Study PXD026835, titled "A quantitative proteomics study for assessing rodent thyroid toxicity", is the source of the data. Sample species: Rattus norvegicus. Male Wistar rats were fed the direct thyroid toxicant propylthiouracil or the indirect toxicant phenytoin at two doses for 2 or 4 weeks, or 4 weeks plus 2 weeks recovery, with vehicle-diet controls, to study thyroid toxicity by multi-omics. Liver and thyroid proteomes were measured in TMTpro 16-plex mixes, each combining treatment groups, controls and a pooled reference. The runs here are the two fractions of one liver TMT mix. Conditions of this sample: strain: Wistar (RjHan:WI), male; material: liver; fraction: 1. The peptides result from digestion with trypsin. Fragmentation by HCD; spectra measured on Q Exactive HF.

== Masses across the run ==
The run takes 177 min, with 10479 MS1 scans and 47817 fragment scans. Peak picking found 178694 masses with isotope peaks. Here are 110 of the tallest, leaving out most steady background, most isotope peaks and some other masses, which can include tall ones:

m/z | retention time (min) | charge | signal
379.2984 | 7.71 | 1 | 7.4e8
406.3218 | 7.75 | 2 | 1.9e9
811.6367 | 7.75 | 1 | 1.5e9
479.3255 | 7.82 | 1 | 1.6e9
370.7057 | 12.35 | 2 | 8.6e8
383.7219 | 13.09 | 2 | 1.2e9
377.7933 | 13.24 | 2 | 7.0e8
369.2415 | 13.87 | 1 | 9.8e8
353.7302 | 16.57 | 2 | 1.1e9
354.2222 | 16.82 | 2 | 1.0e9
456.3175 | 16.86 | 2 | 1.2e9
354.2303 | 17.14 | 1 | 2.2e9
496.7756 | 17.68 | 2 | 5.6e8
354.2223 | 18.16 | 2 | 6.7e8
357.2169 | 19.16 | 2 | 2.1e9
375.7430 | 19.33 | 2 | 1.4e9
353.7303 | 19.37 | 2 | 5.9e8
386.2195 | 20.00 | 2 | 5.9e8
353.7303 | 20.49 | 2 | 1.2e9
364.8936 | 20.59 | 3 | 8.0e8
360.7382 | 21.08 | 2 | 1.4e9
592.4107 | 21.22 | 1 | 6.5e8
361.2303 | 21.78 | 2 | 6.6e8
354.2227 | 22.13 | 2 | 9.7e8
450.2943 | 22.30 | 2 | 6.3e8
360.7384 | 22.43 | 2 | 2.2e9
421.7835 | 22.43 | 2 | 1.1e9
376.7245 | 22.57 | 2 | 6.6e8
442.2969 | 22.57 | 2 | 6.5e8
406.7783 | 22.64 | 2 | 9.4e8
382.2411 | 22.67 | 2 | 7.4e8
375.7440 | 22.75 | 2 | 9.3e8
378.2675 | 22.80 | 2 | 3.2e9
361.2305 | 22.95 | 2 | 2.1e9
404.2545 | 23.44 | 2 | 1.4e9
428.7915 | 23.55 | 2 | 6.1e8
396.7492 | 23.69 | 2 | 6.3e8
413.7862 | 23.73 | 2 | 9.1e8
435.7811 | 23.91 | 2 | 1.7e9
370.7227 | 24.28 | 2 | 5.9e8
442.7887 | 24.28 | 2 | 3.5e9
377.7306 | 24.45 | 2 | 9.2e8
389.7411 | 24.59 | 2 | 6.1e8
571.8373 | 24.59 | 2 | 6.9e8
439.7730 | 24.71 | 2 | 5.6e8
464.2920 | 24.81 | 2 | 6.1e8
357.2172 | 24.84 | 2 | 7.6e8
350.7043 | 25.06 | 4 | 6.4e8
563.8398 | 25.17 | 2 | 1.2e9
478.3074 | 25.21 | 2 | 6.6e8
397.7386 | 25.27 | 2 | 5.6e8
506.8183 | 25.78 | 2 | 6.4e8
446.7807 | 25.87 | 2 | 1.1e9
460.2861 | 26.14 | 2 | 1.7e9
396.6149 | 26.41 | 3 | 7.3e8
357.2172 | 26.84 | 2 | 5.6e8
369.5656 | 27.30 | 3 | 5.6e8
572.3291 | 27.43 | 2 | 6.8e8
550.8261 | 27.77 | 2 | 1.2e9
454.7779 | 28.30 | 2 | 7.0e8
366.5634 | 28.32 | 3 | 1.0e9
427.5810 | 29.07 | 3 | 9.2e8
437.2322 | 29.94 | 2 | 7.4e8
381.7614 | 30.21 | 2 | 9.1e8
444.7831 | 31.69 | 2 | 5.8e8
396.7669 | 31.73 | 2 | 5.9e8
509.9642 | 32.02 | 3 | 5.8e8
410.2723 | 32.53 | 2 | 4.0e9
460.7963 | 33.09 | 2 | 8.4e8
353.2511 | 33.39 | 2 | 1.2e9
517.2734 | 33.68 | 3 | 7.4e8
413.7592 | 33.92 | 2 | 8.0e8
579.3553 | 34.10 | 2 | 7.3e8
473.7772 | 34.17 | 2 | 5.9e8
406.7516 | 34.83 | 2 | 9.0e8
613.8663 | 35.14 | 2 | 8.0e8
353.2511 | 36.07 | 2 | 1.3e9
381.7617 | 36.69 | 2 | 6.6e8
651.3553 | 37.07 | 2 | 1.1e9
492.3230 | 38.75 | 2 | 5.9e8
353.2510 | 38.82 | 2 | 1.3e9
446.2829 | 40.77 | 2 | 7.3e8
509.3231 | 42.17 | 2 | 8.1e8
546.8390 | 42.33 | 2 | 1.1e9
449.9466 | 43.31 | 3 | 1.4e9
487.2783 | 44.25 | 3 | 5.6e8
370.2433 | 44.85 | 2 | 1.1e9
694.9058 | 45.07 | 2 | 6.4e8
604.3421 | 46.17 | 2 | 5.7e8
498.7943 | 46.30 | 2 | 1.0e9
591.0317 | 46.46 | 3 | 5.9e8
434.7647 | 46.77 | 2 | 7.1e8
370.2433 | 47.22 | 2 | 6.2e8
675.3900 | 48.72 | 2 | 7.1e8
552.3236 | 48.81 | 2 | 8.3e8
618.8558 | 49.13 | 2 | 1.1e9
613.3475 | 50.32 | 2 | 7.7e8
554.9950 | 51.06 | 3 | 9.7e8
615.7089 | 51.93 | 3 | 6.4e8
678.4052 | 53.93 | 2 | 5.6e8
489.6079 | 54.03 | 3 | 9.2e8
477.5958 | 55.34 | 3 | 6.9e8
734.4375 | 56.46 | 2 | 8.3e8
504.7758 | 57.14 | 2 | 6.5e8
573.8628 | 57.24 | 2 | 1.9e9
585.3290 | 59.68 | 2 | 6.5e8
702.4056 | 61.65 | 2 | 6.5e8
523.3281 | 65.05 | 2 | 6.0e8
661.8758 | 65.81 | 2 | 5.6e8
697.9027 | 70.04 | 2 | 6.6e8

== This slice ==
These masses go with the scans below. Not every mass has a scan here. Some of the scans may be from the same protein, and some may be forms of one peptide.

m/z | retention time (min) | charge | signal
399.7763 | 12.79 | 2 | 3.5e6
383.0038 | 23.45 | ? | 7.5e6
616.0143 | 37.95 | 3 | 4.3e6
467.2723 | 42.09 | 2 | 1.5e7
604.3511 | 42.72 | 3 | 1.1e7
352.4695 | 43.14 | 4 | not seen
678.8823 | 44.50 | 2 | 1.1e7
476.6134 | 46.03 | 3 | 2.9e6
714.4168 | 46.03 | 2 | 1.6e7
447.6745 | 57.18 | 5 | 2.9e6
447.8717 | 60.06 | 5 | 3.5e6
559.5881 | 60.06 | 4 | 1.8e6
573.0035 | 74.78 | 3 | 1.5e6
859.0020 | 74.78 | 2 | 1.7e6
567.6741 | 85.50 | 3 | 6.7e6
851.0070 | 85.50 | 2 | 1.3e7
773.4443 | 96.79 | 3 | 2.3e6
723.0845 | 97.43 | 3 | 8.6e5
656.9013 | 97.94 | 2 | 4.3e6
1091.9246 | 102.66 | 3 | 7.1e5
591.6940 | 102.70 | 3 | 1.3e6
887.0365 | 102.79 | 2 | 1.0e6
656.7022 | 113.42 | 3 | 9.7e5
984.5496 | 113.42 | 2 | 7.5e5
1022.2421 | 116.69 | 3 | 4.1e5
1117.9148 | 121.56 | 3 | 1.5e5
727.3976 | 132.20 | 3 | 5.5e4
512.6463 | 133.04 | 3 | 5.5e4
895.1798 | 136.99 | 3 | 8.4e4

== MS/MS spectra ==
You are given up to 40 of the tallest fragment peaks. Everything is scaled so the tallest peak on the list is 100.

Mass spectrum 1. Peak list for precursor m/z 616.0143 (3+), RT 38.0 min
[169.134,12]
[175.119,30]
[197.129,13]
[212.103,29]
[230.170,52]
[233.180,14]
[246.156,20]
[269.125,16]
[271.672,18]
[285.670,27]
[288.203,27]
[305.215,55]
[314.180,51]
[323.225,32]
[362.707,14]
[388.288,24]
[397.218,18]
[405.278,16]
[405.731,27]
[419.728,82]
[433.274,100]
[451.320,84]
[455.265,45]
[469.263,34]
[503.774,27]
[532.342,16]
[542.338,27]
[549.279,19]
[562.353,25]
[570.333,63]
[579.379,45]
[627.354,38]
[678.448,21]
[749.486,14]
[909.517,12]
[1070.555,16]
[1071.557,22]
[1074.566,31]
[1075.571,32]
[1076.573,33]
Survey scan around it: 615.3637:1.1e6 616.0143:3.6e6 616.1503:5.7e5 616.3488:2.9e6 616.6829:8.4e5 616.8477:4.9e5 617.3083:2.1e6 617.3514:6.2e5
First choice: (tmtpro)-QHGPNVC(cam)AVQK(tmtpro)
How sure: 99%
Other possibilities: nothing close
Ions assigned: 212.103 [internal-PN]; 269.125 [internal-GPN]; 285.670 [b2^2]; 305.215 [intact tag]; 314.180 [b3^2]; 362.707 [b4^2]; 405.278 [a1]; 419.728 [b5^2]; 433.274 [b1]; 451.320 [y1]; 455.265 [y5^2]; 469.263 [b6^2]; 542.338 [a2]; 549.279 [b7^2]; 562.353 [y2-NH3]; 570.333 [b2]; 579.379 [y2]; 627.354 [b3]; 678.448 [y3]; 749.486 [y4]; 909.517 [y5]

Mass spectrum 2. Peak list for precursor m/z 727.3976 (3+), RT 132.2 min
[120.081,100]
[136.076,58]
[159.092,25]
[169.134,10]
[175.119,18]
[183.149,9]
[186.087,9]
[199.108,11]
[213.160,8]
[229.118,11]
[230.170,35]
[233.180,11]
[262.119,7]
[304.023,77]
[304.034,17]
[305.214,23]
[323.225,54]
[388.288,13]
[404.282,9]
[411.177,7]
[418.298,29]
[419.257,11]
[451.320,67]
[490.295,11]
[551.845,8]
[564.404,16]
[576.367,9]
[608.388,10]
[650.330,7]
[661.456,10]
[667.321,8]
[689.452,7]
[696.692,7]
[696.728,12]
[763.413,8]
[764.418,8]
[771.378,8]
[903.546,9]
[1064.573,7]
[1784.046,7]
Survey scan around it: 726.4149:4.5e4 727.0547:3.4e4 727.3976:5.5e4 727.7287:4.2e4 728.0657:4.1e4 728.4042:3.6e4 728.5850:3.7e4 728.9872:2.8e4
First choice: unknown

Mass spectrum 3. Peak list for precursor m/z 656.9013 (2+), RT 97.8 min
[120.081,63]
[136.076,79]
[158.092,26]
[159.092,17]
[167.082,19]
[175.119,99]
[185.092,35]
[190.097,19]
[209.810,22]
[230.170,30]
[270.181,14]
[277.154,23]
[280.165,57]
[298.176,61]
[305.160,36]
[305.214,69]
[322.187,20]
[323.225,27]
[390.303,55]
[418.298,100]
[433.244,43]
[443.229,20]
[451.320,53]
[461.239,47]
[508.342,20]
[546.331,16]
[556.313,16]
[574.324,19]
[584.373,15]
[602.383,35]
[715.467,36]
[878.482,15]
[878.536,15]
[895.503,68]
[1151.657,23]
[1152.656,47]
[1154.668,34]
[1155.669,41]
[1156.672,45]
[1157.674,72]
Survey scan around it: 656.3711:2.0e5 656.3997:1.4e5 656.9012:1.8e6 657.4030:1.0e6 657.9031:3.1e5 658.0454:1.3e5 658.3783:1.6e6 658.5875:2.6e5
First choice: (tmtpro)-LPSIYLFR
How sure: 99%
Other possibilities: nothing close
Ions assigned: 120.081 [immonium F]; 136.076 [immonium Y]; 158.092 [y1-NH3]; 167.082 [internal-PS-H2O]; 175.119 [y1]; 185.092 [internal-PS]; 277.154 [internal-IY]; 280.165 [internal-PSI-H2O]; 298.176 [internal-PSI]; 305.160 [y2-NH3]; 305.214 [intact tag]; 322.187 [y2]; 390.303 [a1]; 418.298 [b1]; 461.239 [internal-PSIY]; 574.324 [internal-PSIYL]; 584.373 [b3-H2O]; 602.383 [b3]; 715.467 [b4]; 878.482 [y7-NH3]; 878.536 [b5]; 895.503 [y7]

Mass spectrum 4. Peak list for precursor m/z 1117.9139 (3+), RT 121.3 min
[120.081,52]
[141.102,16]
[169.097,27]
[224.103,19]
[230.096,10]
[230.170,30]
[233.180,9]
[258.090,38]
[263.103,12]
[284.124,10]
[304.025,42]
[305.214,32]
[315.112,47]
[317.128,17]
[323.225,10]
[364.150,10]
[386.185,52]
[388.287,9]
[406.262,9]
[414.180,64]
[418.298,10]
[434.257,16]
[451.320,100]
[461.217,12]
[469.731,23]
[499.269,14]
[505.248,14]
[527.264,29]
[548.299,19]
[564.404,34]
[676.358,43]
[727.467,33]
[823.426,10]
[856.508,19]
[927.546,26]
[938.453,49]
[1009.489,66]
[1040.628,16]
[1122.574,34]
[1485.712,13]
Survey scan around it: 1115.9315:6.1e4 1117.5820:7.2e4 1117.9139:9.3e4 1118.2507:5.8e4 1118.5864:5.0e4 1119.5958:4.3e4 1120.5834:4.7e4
First choice: (tmtpro)-ENQFDALFTDPAMPC(cam)GVILAEYLK(tmtpro) picked at isotope +1
How sure: 99%
Other possibilities: nothing close
Ions assigned: 120.081 [immonium F]; 141.102 [internal-PA-CO]; 169.097 [internal-PA]; 230.096 [internal-PC(cam)-CO]; 258.090 [internal-PC(cam)]; 263.103 [internal-FD]; 284.124 [internal-DPA]; 305.214 [intact tag]; 315.112 [internal-PC(cam)G]; 317.128 [internal-C(cam)GV]; 364.150 [internal-FTD]; 406.262 [a1]; 414.180 [internal-PC(cam)GV]; 434.257 [b1]; 451.320 [y1]; 527.264 [internal-PC(cam)GVI]; 548.299 [b2]; 564.404 [y2]; 676.358 [b3]; 727.467 [y3]; 823.426 [b4]; 856.508 [y4]; 927.546 [y5]; 938.453 [b5]; 1009.489 [b6]; 1040.628 [y6]; 1122.574 [b7]; 1485.712 [b10]

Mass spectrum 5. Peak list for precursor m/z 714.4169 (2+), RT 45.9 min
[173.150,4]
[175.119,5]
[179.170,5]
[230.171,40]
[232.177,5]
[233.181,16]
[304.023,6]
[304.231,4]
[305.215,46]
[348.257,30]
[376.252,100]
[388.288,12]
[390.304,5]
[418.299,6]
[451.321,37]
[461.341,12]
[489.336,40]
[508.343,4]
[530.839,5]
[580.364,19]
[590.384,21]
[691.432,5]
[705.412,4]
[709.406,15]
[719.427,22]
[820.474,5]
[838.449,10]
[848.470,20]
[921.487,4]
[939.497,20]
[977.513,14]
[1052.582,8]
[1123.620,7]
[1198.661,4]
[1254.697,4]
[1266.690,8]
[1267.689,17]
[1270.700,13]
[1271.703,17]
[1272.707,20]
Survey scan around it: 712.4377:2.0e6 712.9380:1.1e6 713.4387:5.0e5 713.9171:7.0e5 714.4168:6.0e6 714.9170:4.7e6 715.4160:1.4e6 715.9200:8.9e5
First choice: (tmtpro)-AITEEEK(tmtpro)
How sure: 99%
Other possibilities: nothing close
Ions assigned: 305.215 [intact tag]; 348.257 [a1]; 376.252 [b1]; 451.321 [y1]; 461.341 [a2]; 489.336 [b2]; 580.364 [y2]; 590.384 [b3]; 691.432 [a4]; 705.412 [parent-H2O^2]; 709.406 [y3]; 719.427 [b4]; 820.474 [a5]; 838.449 [y4]; 848.470 [b5]; 921.487 [y5-H2O]; 939.497 [y5]; 977.513 [b6]; 1052.582 [y6]

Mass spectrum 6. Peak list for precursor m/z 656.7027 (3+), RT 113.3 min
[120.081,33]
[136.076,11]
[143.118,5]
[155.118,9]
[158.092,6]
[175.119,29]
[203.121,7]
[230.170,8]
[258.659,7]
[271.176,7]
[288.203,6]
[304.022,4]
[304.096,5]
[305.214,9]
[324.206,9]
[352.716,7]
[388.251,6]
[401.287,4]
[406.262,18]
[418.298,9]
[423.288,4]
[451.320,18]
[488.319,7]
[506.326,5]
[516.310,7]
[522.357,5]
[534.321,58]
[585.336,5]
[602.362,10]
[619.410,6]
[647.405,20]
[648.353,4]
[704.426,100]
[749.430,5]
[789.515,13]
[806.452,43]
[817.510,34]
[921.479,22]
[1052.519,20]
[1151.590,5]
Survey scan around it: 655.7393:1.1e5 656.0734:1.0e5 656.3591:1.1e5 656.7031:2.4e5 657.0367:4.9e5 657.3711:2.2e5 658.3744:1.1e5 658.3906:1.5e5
First choice: (tmtpro)-TQLGLVMDGFNSLLR
How sure: 99%
Other possibilities: nothing close
Ions assigned: 120.081 [immonium F]; 158.092 [y1-NH3]; 175.119 [y1]; 271.176 [y2-NH3]; 288.203 [y2]; 304.096 [internal-MDG]; 305.214 [intact tag]; 401.287 [y3]; 406.262 [b1]; 488.319 [y4]; 506.326 [a2]; 516.310 [b2-H2O]; 534.321 [b2]; 585.336 [y5-NH3]; 602.362 [y5]; 619.410 [a3]; 647.405 [b3]; 704.426 [b4]; 749.430 [y6]; 789.515 [a5]; 806.452 [y7]; 817.510 [b5]; 921.479 [y8]; 1052.519 [y9]; 1151.590 [y10]

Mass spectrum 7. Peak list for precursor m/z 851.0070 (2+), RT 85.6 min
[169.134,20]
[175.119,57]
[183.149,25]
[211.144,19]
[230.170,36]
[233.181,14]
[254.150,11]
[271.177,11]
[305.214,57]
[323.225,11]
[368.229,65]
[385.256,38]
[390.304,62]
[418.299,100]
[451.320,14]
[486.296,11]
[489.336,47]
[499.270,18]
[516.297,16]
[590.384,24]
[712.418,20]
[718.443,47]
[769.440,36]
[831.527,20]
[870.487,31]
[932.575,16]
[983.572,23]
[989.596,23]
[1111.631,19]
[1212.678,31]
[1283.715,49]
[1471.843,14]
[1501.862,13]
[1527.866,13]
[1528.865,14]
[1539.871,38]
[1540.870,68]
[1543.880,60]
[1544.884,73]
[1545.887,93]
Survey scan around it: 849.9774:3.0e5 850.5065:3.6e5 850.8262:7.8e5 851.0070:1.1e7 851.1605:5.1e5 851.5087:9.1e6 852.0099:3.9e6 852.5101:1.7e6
First choice: (tmtpro)-LATQLTGPVMPIR
How sure: 99%
Other possibilities: nothing close
Ions assigned: 175.119 [y1]; 183.149 [internal-PI-CO]; 211.144 [internal-PI]; 254.150 [internal-GPV]; 271.177 [y2-NH3]; 305.214 [intact tag]; 368.229 [y3-NH3]; 385.256 [y3]; 390.304 [a1]; 418.299 [b1]; 489.336 [b2]; 499.270 [y4-NH3]; 516.297 [y4]; 590.384 [b3]; 712.418 [y6]; 718.443 [b4]; 769.440 [y7]; 831.527 [b5]; 870.487 [y8]; 932.575 [b6]; 983.572 [y9]; 989.596 [b7]; 1111.631 [y10]; 1212.678 [y11]; 1283.715 [y12]

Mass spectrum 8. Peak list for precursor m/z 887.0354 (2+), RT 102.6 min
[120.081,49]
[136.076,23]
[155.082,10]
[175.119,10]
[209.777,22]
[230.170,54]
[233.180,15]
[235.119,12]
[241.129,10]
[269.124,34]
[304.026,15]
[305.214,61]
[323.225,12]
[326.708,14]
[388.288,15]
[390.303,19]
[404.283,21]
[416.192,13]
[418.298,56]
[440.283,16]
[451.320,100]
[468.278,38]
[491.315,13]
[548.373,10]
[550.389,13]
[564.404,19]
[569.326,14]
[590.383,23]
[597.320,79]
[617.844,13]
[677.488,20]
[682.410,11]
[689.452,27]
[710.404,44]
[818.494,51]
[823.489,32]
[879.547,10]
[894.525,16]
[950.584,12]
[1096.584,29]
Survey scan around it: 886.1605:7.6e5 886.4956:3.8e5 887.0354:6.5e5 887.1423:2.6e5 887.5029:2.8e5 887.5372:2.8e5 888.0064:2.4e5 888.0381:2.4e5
First choice: (tmtpro)-YEILASDLLK(tmtpro)
How sure: 99%
Other possibilities: nothing close
Ions assigned: 136.076 [immonium Y]; 305.214 [intact tag]; 451.320 [y1]; 468.278 [b1]; 564.404 [y2]; 569.326 [a2]; 597.320 [b2]; 677.488 [y3]; 682.410 [a3]; 710.404 [b3]; 823.489 [b4]; 879.547 [y5]; 894.525 [b5]; 950.584 [y6]; 1096.584 [b7]

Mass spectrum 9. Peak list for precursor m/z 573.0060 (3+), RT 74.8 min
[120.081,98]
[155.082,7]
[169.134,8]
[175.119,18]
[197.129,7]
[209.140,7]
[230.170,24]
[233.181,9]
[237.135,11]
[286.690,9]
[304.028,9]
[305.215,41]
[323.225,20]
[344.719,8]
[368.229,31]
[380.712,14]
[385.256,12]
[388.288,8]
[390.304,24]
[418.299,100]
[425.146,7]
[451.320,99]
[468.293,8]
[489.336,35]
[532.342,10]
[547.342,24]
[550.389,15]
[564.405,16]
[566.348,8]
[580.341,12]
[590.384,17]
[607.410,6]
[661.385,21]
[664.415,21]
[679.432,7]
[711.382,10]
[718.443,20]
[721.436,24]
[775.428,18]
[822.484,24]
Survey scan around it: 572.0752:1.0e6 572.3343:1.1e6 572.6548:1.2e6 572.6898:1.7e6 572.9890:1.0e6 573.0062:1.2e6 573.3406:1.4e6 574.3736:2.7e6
Relative to scan 7, this peptide measures about 16.00 Da heavier. Recurring here: scan 7's b1, b2, b3, b4, y1 and y3.
First choice: (tmtpro)-LATQLTGPVM(ox)PIR
How sure: 99%
Other possibilities: nothing close
Ions assigned: 175.119 [y1]; 305.215 [intact tag]; 368.229 [y3-NH3]; 385.256 [y3]; 390.304 [a1]; 418.299 [b1]; 468.293 [y4-CH4SO]; 489.336 [b2]; 590.384 [b3]; 664.415 [y6-CH4SO]; 711.382 [y6-NH3]; 718.443 [b4]; 721.436 [y7-CH4SO]; 822.484 [y8-CH4SO]

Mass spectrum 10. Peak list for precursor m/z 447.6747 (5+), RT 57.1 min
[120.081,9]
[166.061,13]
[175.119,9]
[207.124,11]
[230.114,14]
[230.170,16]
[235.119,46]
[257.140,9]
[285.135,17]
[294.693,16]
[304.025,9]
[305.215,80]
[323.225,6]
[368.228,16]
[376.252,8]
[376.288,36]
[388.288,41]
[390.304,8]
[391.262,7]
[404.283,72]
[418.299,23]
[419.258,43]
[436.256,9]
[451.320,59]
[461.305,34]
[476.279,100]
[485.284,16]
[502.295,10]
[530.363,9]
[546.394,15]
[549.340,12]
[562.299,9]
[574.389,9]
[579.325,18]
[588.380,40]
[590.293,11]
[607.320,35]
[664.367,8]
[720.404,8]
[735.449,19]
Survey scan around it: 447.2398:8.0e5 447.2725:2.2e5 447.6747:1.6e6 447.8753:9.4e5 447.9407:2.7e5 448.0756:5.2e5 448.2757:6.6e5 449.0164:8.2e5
First choice: (tmtpro)-NGMILK(tmtpro)PHFHK(tmtpro)
How sure: 99%
Other possibilities: nothing close
Ions assigned: 120.081 [immonium F]; 207.124 [internal-PH-CO]; 235.119 [internal-PH]; 257.140 [internal-HF-CO]; 285.135 [internal-HF]; 294.693 [y2^2]; 305.215 [intact tag]; 368.228 [y3^2]; 391.262 [a1]; 419.258 [b1]; 451.320 [y1]; 476.279 [b2]; 485.284 [y5^2]; 530.363 [internal-K(tmtpro)P]; 546.394 [internal-LK(tmtpro)]; 579.325 [a3]; 588.380 [y2]; 590.293 [b3-NH3]; 607.320 [b3]; 720.404 [b4]; 735.449 [y3]

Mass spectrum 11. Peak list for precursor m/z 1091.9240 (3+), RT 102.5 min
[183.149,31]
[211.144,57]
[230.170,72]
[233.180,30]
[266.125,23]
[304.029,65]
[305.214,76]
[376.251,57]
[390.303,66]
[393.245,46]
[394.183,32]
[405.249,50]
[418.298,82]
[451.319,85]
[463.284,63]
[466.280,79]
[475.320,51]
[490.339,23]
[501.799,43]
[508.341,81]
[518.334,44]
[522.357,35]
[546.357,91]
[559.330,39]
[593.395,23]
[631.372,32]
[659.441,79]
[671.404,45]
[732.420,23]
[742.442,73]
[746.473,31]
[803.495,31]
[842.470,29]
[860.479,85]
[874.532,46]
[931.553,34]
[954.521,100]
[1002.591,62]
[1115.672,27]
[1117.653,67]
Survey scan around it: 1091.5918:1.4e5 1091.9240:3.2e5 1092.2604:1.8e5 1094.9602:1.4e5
First choice: (tmtpro)-LGALSGAGALSLATYGAHGAQFPDAYGK(tmtpro) picked at isotope +1
How sure: 98%
Other possibilities: nothing close
Ions assigned: 266.125 [internal-GAH]; 305.214 [intact tag]; 390.303 [a1]; 394.183 [internal-HGAQ]; 418.298 [b1]; 451.319 [y1]; 475.320 [b2]; 508.341 [y2]; 546.357 [b3]; 659.441 [b4]; 671.404 [y3]; 742.442 [y4]; 746.473 [b5]; 803.495 [b6]; 874.532 [b7]; 931.553 [b8]; 954.521 [y6]; 1002.591 [b9]; 1115.672 [b10]

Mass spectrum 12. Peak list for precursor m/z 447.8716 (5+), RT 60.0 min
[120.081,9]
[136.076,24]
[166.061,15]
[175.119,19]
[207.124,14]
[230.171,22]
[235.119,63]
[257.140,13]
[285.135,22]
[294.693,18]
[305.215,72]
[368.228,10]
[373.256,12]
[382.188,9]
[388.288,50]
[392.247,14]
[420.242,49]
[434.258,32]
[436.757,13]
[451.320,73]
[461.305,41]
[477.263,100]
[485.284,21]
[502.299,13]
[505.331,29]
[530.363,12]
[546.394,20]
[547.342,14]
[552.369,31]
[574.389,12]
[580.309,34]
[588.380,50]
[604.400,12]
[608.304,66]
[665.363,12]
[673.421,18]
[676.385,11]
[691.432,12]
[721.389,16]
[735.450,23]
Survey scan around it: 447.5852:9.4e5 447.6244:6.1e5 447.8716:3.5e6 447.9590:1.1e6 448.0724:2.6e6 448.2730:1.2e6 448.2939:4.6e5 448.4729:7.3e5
Compared with scan 10, the neutral mass is about 0.98 Da heavier. The peaks in common include scan 10's y1, y2, y2^2, y3, y3^2 and y5^2. Moved by the same mass: scan 10's b1 to 420.242, b2 to 477.263, b3 to 608.304, b4 to 721.389.
First choice: (tmtpro)-N(deam)GMILK(tmtpro)PHFHK(tmtpro)
How sure: 99%
Other possibilities: nothing close
Ions assigned: 120.081 [immonium F]; 207.124 [internal-PH-CO]; 235.119 [internal-PH]; 257.140 [internal-HF-CO]; 285.135 [internal-HF]; 294.693 [y2^2]; 305.215 [intact tag]; 368.228 [y3^2]; 382.188 [internal-PHF]; 392.247 [a1]; 420.242 [b1]; 436.757 [y4^2]; 451.320 [y1]; 477.263 [b2]; 485.284 [y5^2]; 530.363 [internal-K(tmtpro)P]; 546.394 [internal-LK(tmtpro)]; 580.309 [a3]; 588.380 [y2]; 608.304 [b3]; 721.389 [b4]; 735.450 [y3]

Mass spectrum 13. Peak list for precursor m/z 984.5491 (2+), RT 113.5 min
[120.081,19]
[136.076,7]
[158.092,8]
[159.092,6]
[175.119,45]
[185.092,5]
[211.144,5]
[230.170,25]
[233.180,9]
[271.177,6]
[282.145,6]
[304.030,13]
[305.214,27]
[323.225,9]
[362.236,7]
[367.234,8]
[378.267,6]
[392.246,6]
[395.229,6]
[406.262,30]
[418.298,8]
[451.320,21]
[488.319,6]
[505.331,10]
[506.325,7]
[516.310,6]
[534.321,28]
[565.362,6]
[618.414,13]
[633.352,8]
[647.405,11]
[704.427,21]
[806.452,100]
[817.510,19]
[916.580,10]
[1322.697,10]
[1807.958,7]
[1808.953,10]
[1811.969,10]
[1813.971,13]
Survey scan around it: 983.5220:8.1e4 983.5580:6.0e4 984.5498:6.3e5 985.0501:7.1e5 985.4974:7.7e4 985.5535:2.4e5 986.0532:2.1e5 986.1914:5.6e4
The same neutral mass as scan 6, at another charge and at about the same time. Recurring here: that scan's b1, b2, b3, b4, b5, y1, y4 and y7.
First choice: (tmtpro)-TQLGLVMDGFNSLLR
How sure: 99%
Other possibilities: nothing close
Ions assigned: 120.081 [immonium F]; 158.092 [y1-NH3]; 175.119 [y1]; 271.177 [y2-NH3]; 305.214 [intact tag]; 378.267 [a1]; 406.262 [b1]; 488.319 [y4]; 506.325 [a2]; 516.310 [b2-H2O]; 534.321 [b2]; 647.405 [b3]; 704.427 [b4]; 806.452 [y7]; 817.510 [b5]; 916.580 [b6]

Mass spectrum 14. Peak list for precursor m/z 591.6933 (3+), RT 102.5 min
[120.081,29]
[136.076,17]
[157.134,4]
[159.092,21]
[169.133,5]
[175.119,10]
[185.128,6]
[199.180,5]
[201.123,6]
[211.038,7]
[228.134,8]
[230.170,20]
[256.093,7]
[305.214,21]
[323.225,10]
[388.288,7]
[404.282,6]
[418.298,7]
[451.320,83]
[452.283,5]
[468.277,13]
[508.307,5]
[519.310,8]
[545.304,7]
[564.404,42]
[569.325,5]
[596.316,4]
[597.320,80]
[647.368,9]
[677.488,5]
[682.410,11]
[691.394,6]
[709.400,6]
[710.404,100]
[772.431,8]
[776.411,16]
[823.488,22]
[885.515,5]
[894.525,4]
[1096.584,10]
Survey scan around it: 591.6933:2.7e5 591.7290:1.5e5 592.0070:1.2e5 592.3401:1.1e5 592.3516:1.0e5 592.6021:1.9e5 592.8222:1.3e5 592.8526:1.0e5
The same neutral mass as scan 8, in a different charge state and at about the same time. Recurring here: scan 8's b2, b3, b4, b5, b7, y1, y2 and y3.
First choice: (tmtpro)-YEILASDLLK(tmtpro)
How sure: 99%
Other possibilities: nothing close
Ions assigned: 136.076 [immonium Y]; 157.134 [internal-LA-CO]; 185.128 [internal-LA]; 305.214 [intact tag]; 451.320 [y1]; 468.277 [b1]; 564.404 [y2]; 569.325 [a2]; 597.320 [b2]; 677.488 [y3]; 682.410 [a3]; 710.404 [b3]; 823.488 [b4]; 894.525 [b5]; 1096.584 [b7]

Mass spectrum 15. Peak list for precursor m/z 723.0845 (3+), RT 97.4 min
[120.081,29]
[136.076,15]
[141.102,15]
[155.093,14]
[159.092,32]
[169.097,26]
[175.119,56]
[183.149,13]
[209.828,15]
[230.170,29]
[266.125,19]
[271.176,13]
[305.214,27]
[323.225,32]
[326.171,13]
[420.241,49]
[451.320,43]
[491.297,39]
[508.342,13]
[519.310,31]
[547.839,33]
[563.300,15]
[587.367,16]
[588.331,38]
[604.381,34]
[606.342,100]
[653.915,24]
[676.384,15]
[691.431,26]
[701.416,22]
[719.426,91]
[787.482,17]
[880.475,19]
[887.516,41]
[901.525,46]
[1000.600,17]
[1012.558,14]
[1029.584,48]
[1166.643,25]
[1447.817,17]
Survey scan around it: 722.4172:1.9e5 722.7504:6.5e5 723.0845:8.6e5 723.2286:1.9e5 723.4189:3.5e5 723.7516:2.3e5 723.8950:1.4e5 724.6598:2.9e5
First choice: (tmtpro)-DVSLPALHQNSLWLLR picked at isotope +1
How sure: 99%
Other possibilities: nothing close
Ions assigned: 141.102 [internal-PA-CO]; 159.092 [immonium W]; 169.097 [internal-PA]; 175.119 [y1]; 266.125 [internal-HQ]; 271.176 [y2-NH3]; 305.214 [intact tag]; 420.241 [b1]; 519.310 [b2]; 587.367 [y4]; 588.331 [b3-H2O]; 606.342 [b3]; 691.431 [a4]; 701.416 [b4-H2O]; 719.426 [b4]; 787.482 [y6]; 887.516 [b6]; 901.525 [y7]; 1000.600 [b7]; 1012.558 [y8-NH3]; 1029.584 [y8]; 1166.643 [y9]; 1447.817 [y12]

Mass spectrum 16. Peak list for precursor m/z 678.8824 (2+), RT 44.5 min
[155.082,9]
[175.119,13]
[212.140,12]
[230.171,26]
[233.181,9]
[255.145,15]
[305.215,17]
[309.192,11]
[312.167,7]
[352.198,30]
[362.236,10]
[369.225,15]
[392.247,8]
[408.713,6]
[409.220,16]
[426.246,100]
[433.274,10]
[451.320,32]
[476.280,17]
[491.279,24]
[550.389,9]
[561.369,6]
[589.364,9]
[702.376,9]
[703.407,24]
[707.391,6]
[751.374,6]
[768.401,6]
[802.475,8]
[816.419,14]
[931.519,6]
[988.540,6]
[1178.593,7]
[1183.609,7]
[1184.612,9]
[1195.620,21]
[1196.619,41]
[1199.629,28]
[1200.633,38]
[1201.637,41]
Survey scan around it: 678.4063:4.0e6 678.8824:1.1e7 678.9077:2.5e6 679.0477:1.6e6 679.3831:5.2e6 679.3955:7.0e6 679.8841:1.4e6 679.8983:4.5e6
First choice: (tmtpro)-GNINVEGPPR
How sure: 99%
Other possibilities: nothing close
Ions assigned: 155.082 [internal-GP]; 175.119 [y1]; 255.145 [y2-NH3]; 305.215 [intact tag]; 352.198 [y3-NH3]; 362.236 [b1]; 369.225 [y3]; 409.220 [y4-NH3]; 426.246 [y4]; 476.280 [b2]; 561.369 [a3]; 589.364 [b3]; 703.407 [b4]; 751.374 [y7-NH3]; 768.401 [y7]; 802.475 [b5]; 931.519 [b6]; 988.540 [b7]

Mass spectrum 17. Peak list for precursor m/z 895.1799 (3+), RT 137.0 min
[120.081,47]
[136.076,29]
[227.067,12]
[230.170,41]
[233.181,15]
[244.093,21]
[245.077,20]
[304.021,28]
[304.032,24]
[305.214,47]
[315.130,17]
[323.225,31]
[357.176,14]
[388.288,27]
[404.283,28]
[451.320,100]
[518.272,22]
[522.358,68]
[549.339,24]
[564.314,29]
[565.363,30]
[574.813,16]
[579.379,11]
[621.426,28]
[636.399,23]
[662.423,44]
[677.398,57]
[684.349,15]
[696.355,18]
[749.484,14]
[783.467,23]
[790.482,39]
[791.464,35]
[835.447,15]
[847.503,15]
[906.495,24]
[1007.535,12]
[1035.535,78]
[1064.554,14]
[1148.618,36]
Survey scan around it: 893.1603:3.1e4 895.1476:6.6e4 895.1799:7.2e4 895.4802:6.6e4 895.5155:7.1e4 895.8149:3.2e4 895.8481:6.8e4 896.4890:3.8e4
First choice: (tmtpro)-MLLEDELQDAVLLLFANK(tmtpro)
How sure: 99%
Other possibilities: nothing close
Ions assigned: 120.081 [immonium F]; 305.214 [intact tag]; 315.130 [internal-QDA]; 357.176 [internal-LQD]; 451.320 [y1]; 549.339 [b2]; 565.363 [y2]; 636.399 [y3]; 662.423 [b3]; 783.467 [y4]; 791.464 [b4]; 906.495 [b5]; 1007.535 [a6]; 1035.535 [b6]; 1148.618 [b7]

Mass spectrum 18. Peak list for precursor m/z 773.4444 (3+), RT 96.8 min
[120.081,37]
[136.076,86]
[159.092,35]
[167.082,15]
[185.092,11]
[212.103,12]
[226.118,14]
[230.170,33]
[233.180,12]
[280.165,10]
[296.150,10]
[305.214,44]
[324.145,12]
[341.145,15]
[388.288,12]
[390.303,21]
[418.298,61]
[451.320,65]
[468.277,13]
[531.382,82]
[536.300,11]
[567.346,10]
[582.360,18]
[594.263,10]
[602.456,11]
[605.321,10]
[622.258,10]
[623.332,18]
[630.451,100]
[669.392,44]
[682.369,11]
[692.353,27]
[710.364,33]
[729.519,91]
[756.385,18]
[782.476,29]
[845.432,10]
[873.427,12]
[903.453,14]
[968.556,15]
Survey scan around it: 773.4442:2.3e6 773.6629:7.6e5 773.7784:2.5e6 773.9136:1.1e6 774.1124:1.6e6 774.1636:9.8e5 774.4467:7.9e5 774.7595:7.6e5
First choice: (tmtpro)-LLVVPQDGSHWLSMK(tmtpro)
How sure: 99%
Other possibilities: nothing close
Ions assigned: 159.092 [immonium W]; 226.118 [internal-PQ]; 296.150 [internal-HW-CO]; 305.214 [intact tag]; 324.145 [internal-HW]; 341.145 [internal-PQD]; 390.303 [a1]; 418.298 [b1]; 451.320 [y1]; 531.382 [b2]; 582.360 [y2]; 602.456 [a3]; 622.258 [internal-PQDGSH]; 630.451 [b3]; 669.392 [y3]; 729.519 [b4]; 782.476 [y4]; 968.556 [y5]

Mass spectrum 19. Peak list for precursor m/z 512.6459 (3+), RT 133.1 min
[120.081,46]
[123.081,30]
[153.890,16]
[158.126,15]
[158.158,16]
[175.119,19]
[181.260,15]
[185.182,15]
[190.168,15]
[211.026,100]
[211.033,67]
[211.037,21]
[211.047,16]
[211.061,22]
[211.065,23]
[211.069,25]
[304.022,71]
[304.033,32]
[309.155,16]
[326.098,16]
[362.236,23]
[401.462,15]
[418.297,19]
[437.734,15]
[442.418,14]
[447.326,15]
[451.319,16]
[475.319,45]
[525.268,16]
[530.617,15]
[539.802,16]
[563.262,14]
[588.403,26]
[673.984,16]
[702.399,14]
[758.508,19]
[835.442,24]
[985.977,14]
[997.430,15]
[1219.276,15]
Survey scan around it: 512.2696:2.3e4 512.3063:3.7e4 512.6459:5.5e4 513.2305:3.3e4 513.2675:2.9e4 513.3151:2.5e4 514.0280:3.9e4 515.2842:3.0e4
First choice: no reliable match

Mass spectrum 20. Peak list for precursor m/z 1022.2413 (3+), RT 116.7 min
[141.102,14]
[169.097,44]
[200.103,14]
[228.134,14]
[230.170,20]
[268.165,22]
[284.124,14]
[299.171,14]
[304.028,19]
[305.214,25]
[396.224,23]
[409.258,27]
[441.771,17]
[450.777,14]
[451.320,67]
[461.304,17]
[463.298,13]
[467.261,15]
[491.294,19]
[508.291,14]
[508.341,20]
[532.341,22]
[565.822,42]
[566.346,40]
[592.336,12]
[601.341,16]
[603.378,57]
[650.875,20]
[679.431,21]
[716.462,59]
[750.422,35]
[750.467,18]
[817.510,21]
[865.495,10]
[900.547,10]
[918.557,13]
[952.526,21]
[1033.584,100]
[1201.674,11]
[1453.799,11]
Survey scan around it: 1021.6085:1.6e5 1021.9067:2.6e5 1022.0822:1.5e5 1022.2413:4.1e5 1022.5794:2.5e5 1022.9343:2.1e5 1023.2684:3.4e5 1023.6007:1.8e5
First choice: no confident match

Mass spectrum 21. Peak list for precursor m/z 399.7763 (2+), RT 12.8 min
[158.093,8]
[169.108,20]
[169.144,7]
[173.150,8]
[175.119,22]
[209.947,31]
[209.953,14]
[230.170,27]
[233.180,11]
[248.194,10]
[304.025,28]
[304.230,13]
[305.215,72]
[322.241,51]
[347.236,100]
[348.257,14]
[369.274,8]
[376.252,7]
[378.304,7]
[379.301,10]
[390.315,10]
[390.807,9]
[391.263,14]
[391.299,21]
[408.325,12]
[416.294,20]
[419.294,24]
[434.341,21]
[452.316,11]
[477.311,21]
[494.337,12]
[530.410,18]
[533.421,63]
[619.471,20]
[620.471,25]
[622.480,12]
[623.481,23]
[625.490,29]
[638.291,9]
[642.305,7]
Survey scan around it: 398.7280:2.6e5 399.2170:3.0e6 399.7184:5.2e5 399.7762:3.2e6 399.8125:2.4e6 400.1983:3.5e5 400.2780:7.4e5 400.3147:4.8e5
First choice: none found

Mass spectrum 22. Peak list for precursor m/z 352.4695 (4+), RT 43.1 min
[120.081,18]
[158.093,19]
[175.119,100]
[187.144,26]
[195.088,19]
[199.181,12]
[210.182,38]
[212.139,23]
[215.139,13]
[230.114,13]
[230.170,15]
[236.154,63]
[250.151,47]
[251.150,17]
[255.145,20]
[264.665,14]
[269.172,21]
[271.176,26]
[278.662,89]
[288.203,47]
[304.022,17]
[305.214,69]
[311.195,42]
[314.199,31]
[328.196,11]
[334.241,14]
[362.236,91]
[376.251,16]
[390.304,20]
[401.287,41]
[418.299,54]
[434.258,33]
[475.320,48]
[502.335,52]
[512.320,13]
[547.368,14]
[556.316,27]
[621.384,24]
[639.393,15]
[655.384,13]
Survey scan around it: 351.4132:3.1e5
First choice: (tmtpro)-GHGVLHTLIR
How sure: 99%
Other possibilities: nothing close
Ions assigned: 158.093 [y1-NH3]; 175.119 [y1]; 187.144 [internal-TL-CO]; 195.088 [internal-HG]; 215.139 [internal-TL]; 250.151 [b2^2]; 251.150 [internal-LH]; 271.176 [y2-NH3]; 278.662 [b3^2]; 288.203 [y2]; 305.214 [intact tag]; 311.195 [y5-H2O^2]; 328.196 [b4^2]; 334.241 [a1]; 362.236 [b1]; 401.287 [y3]; 502.335 [y4]; 556.316 [b3]; 621.384 [y5-H2O]; 639.393 [y5]; 655.384 [b4]

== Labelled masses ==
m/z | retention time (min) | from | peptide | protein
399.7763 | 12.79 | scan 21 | no label | -
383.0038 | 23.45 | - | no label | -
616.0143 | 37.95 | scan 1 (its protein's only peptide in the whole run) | (tmtpro)-QHGPNVC(cam)AVQK(tmtpro) | Tgfbi (rests on one peptide)
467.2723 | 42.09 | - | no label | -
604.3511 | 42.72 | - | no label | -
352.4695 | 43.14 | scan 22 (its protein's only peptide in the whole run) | (tmtpro)-GHGVLHTLIR | Dcaf11 (rests on one peptide)
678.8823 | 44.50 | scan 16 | (tmtpro)-GNINVEGPPR | Bsg
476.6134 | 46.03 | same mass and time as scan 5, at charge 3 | (tmtpro)-AITEEEK(tmtpro) | Rpl13
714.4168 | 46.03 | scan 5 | (tmtpro)-AITEEEK(tmtpro) | Rpl13
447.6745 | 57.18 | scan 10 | (tmtpro)-NGMILK(tmtpro)PHFHK(tmtpro) | Rpl13
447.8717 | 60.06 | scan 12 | (tmtpro)-N(deam)GMILK(tmtpro)PHFHK(tmtpro) | Rpl13
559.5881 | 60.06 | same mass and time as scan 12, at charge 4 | (tmtpro)-N(deam)GMILK(tmtpro)PHFHK(tmtpro) | Rpl13
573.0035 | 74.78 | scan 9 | (tmtpro)-LATQLTGPVM(ox)PIR | Rpl13
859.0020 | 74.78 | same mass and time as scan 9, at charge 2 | (tmtpro)-LATQLTGPVM(ox)PIR | Rpl13
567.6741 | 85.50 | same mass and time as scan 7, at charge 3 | (tmtpro)-LATQLTGPVMPIR | Rpl13
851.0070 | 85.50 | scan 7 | (tmtpro)-LATQLTGPVMPIR | Rpl13
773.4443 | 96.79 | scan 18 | (tmtpro)-LLVVPQDGSHWLSMK(tmtpro) | Ugt1a6
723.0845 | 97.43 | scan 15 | (tmtpro)-DVSLPALHQNSLWLLR picked at isotope +1 | Ugt1a6
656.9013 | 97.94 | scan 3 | (tmtpro)-LPSIYLFR | Ugt1a6
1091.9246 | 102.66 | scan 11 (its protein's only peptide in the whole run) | (tmtpro)-LGALSGAGALSLATYGAHGAQFPDAYGK(tmtpro) picked at isotope +1 | Transmembrane protein 256 (A6HFU5) (rests on one peptide)
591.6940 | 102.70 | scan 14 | (tmtpro)-YEILASDLLK(tmtpro) | Ugt1a6
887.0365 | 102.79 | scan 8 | (tmtpro)-YEILASDLLK(tmtpro) | Ugt1a6
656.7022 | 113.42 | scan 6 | (tmtpro)-TQLGLVMDGFNSLLR | Sacm1l
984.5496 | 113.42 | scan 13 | (tmtpro)-TQLGLVMDGFNSLLR | Sacm1l
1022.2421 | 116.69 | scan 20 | no label | -
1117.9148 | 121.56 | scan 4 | (tmtpro)-ENQFDALFTDPAMPC(cam)GVILAEYLK(tmtpro) picked at isotope +1 | Ugt1a6
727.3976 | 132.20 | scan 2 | no label | -
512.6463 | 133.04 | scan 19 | no label | -
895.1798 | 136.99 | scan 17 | (tmtpro)-MLLEDELQDAVLLLFANK(tmtpro) | Arf4

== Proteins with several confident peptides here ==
- Scans 3, 4, 8, 14, 15 and 18: 5 peptides of UDP-glucuronosyltransferase 1A6 (Ugt1a6, P08430). These scans cover residues 28-42, 140-171, 227-236 and 238-253 of its 529 residues.
- Scans 5, 7, 9, 10 and 12: 3 peptides of Large ribosomal subunit protein eL13 (Rpl13, P41123). These scans cover residues 6-16, 146-158 and 168-174 of its 211 residues.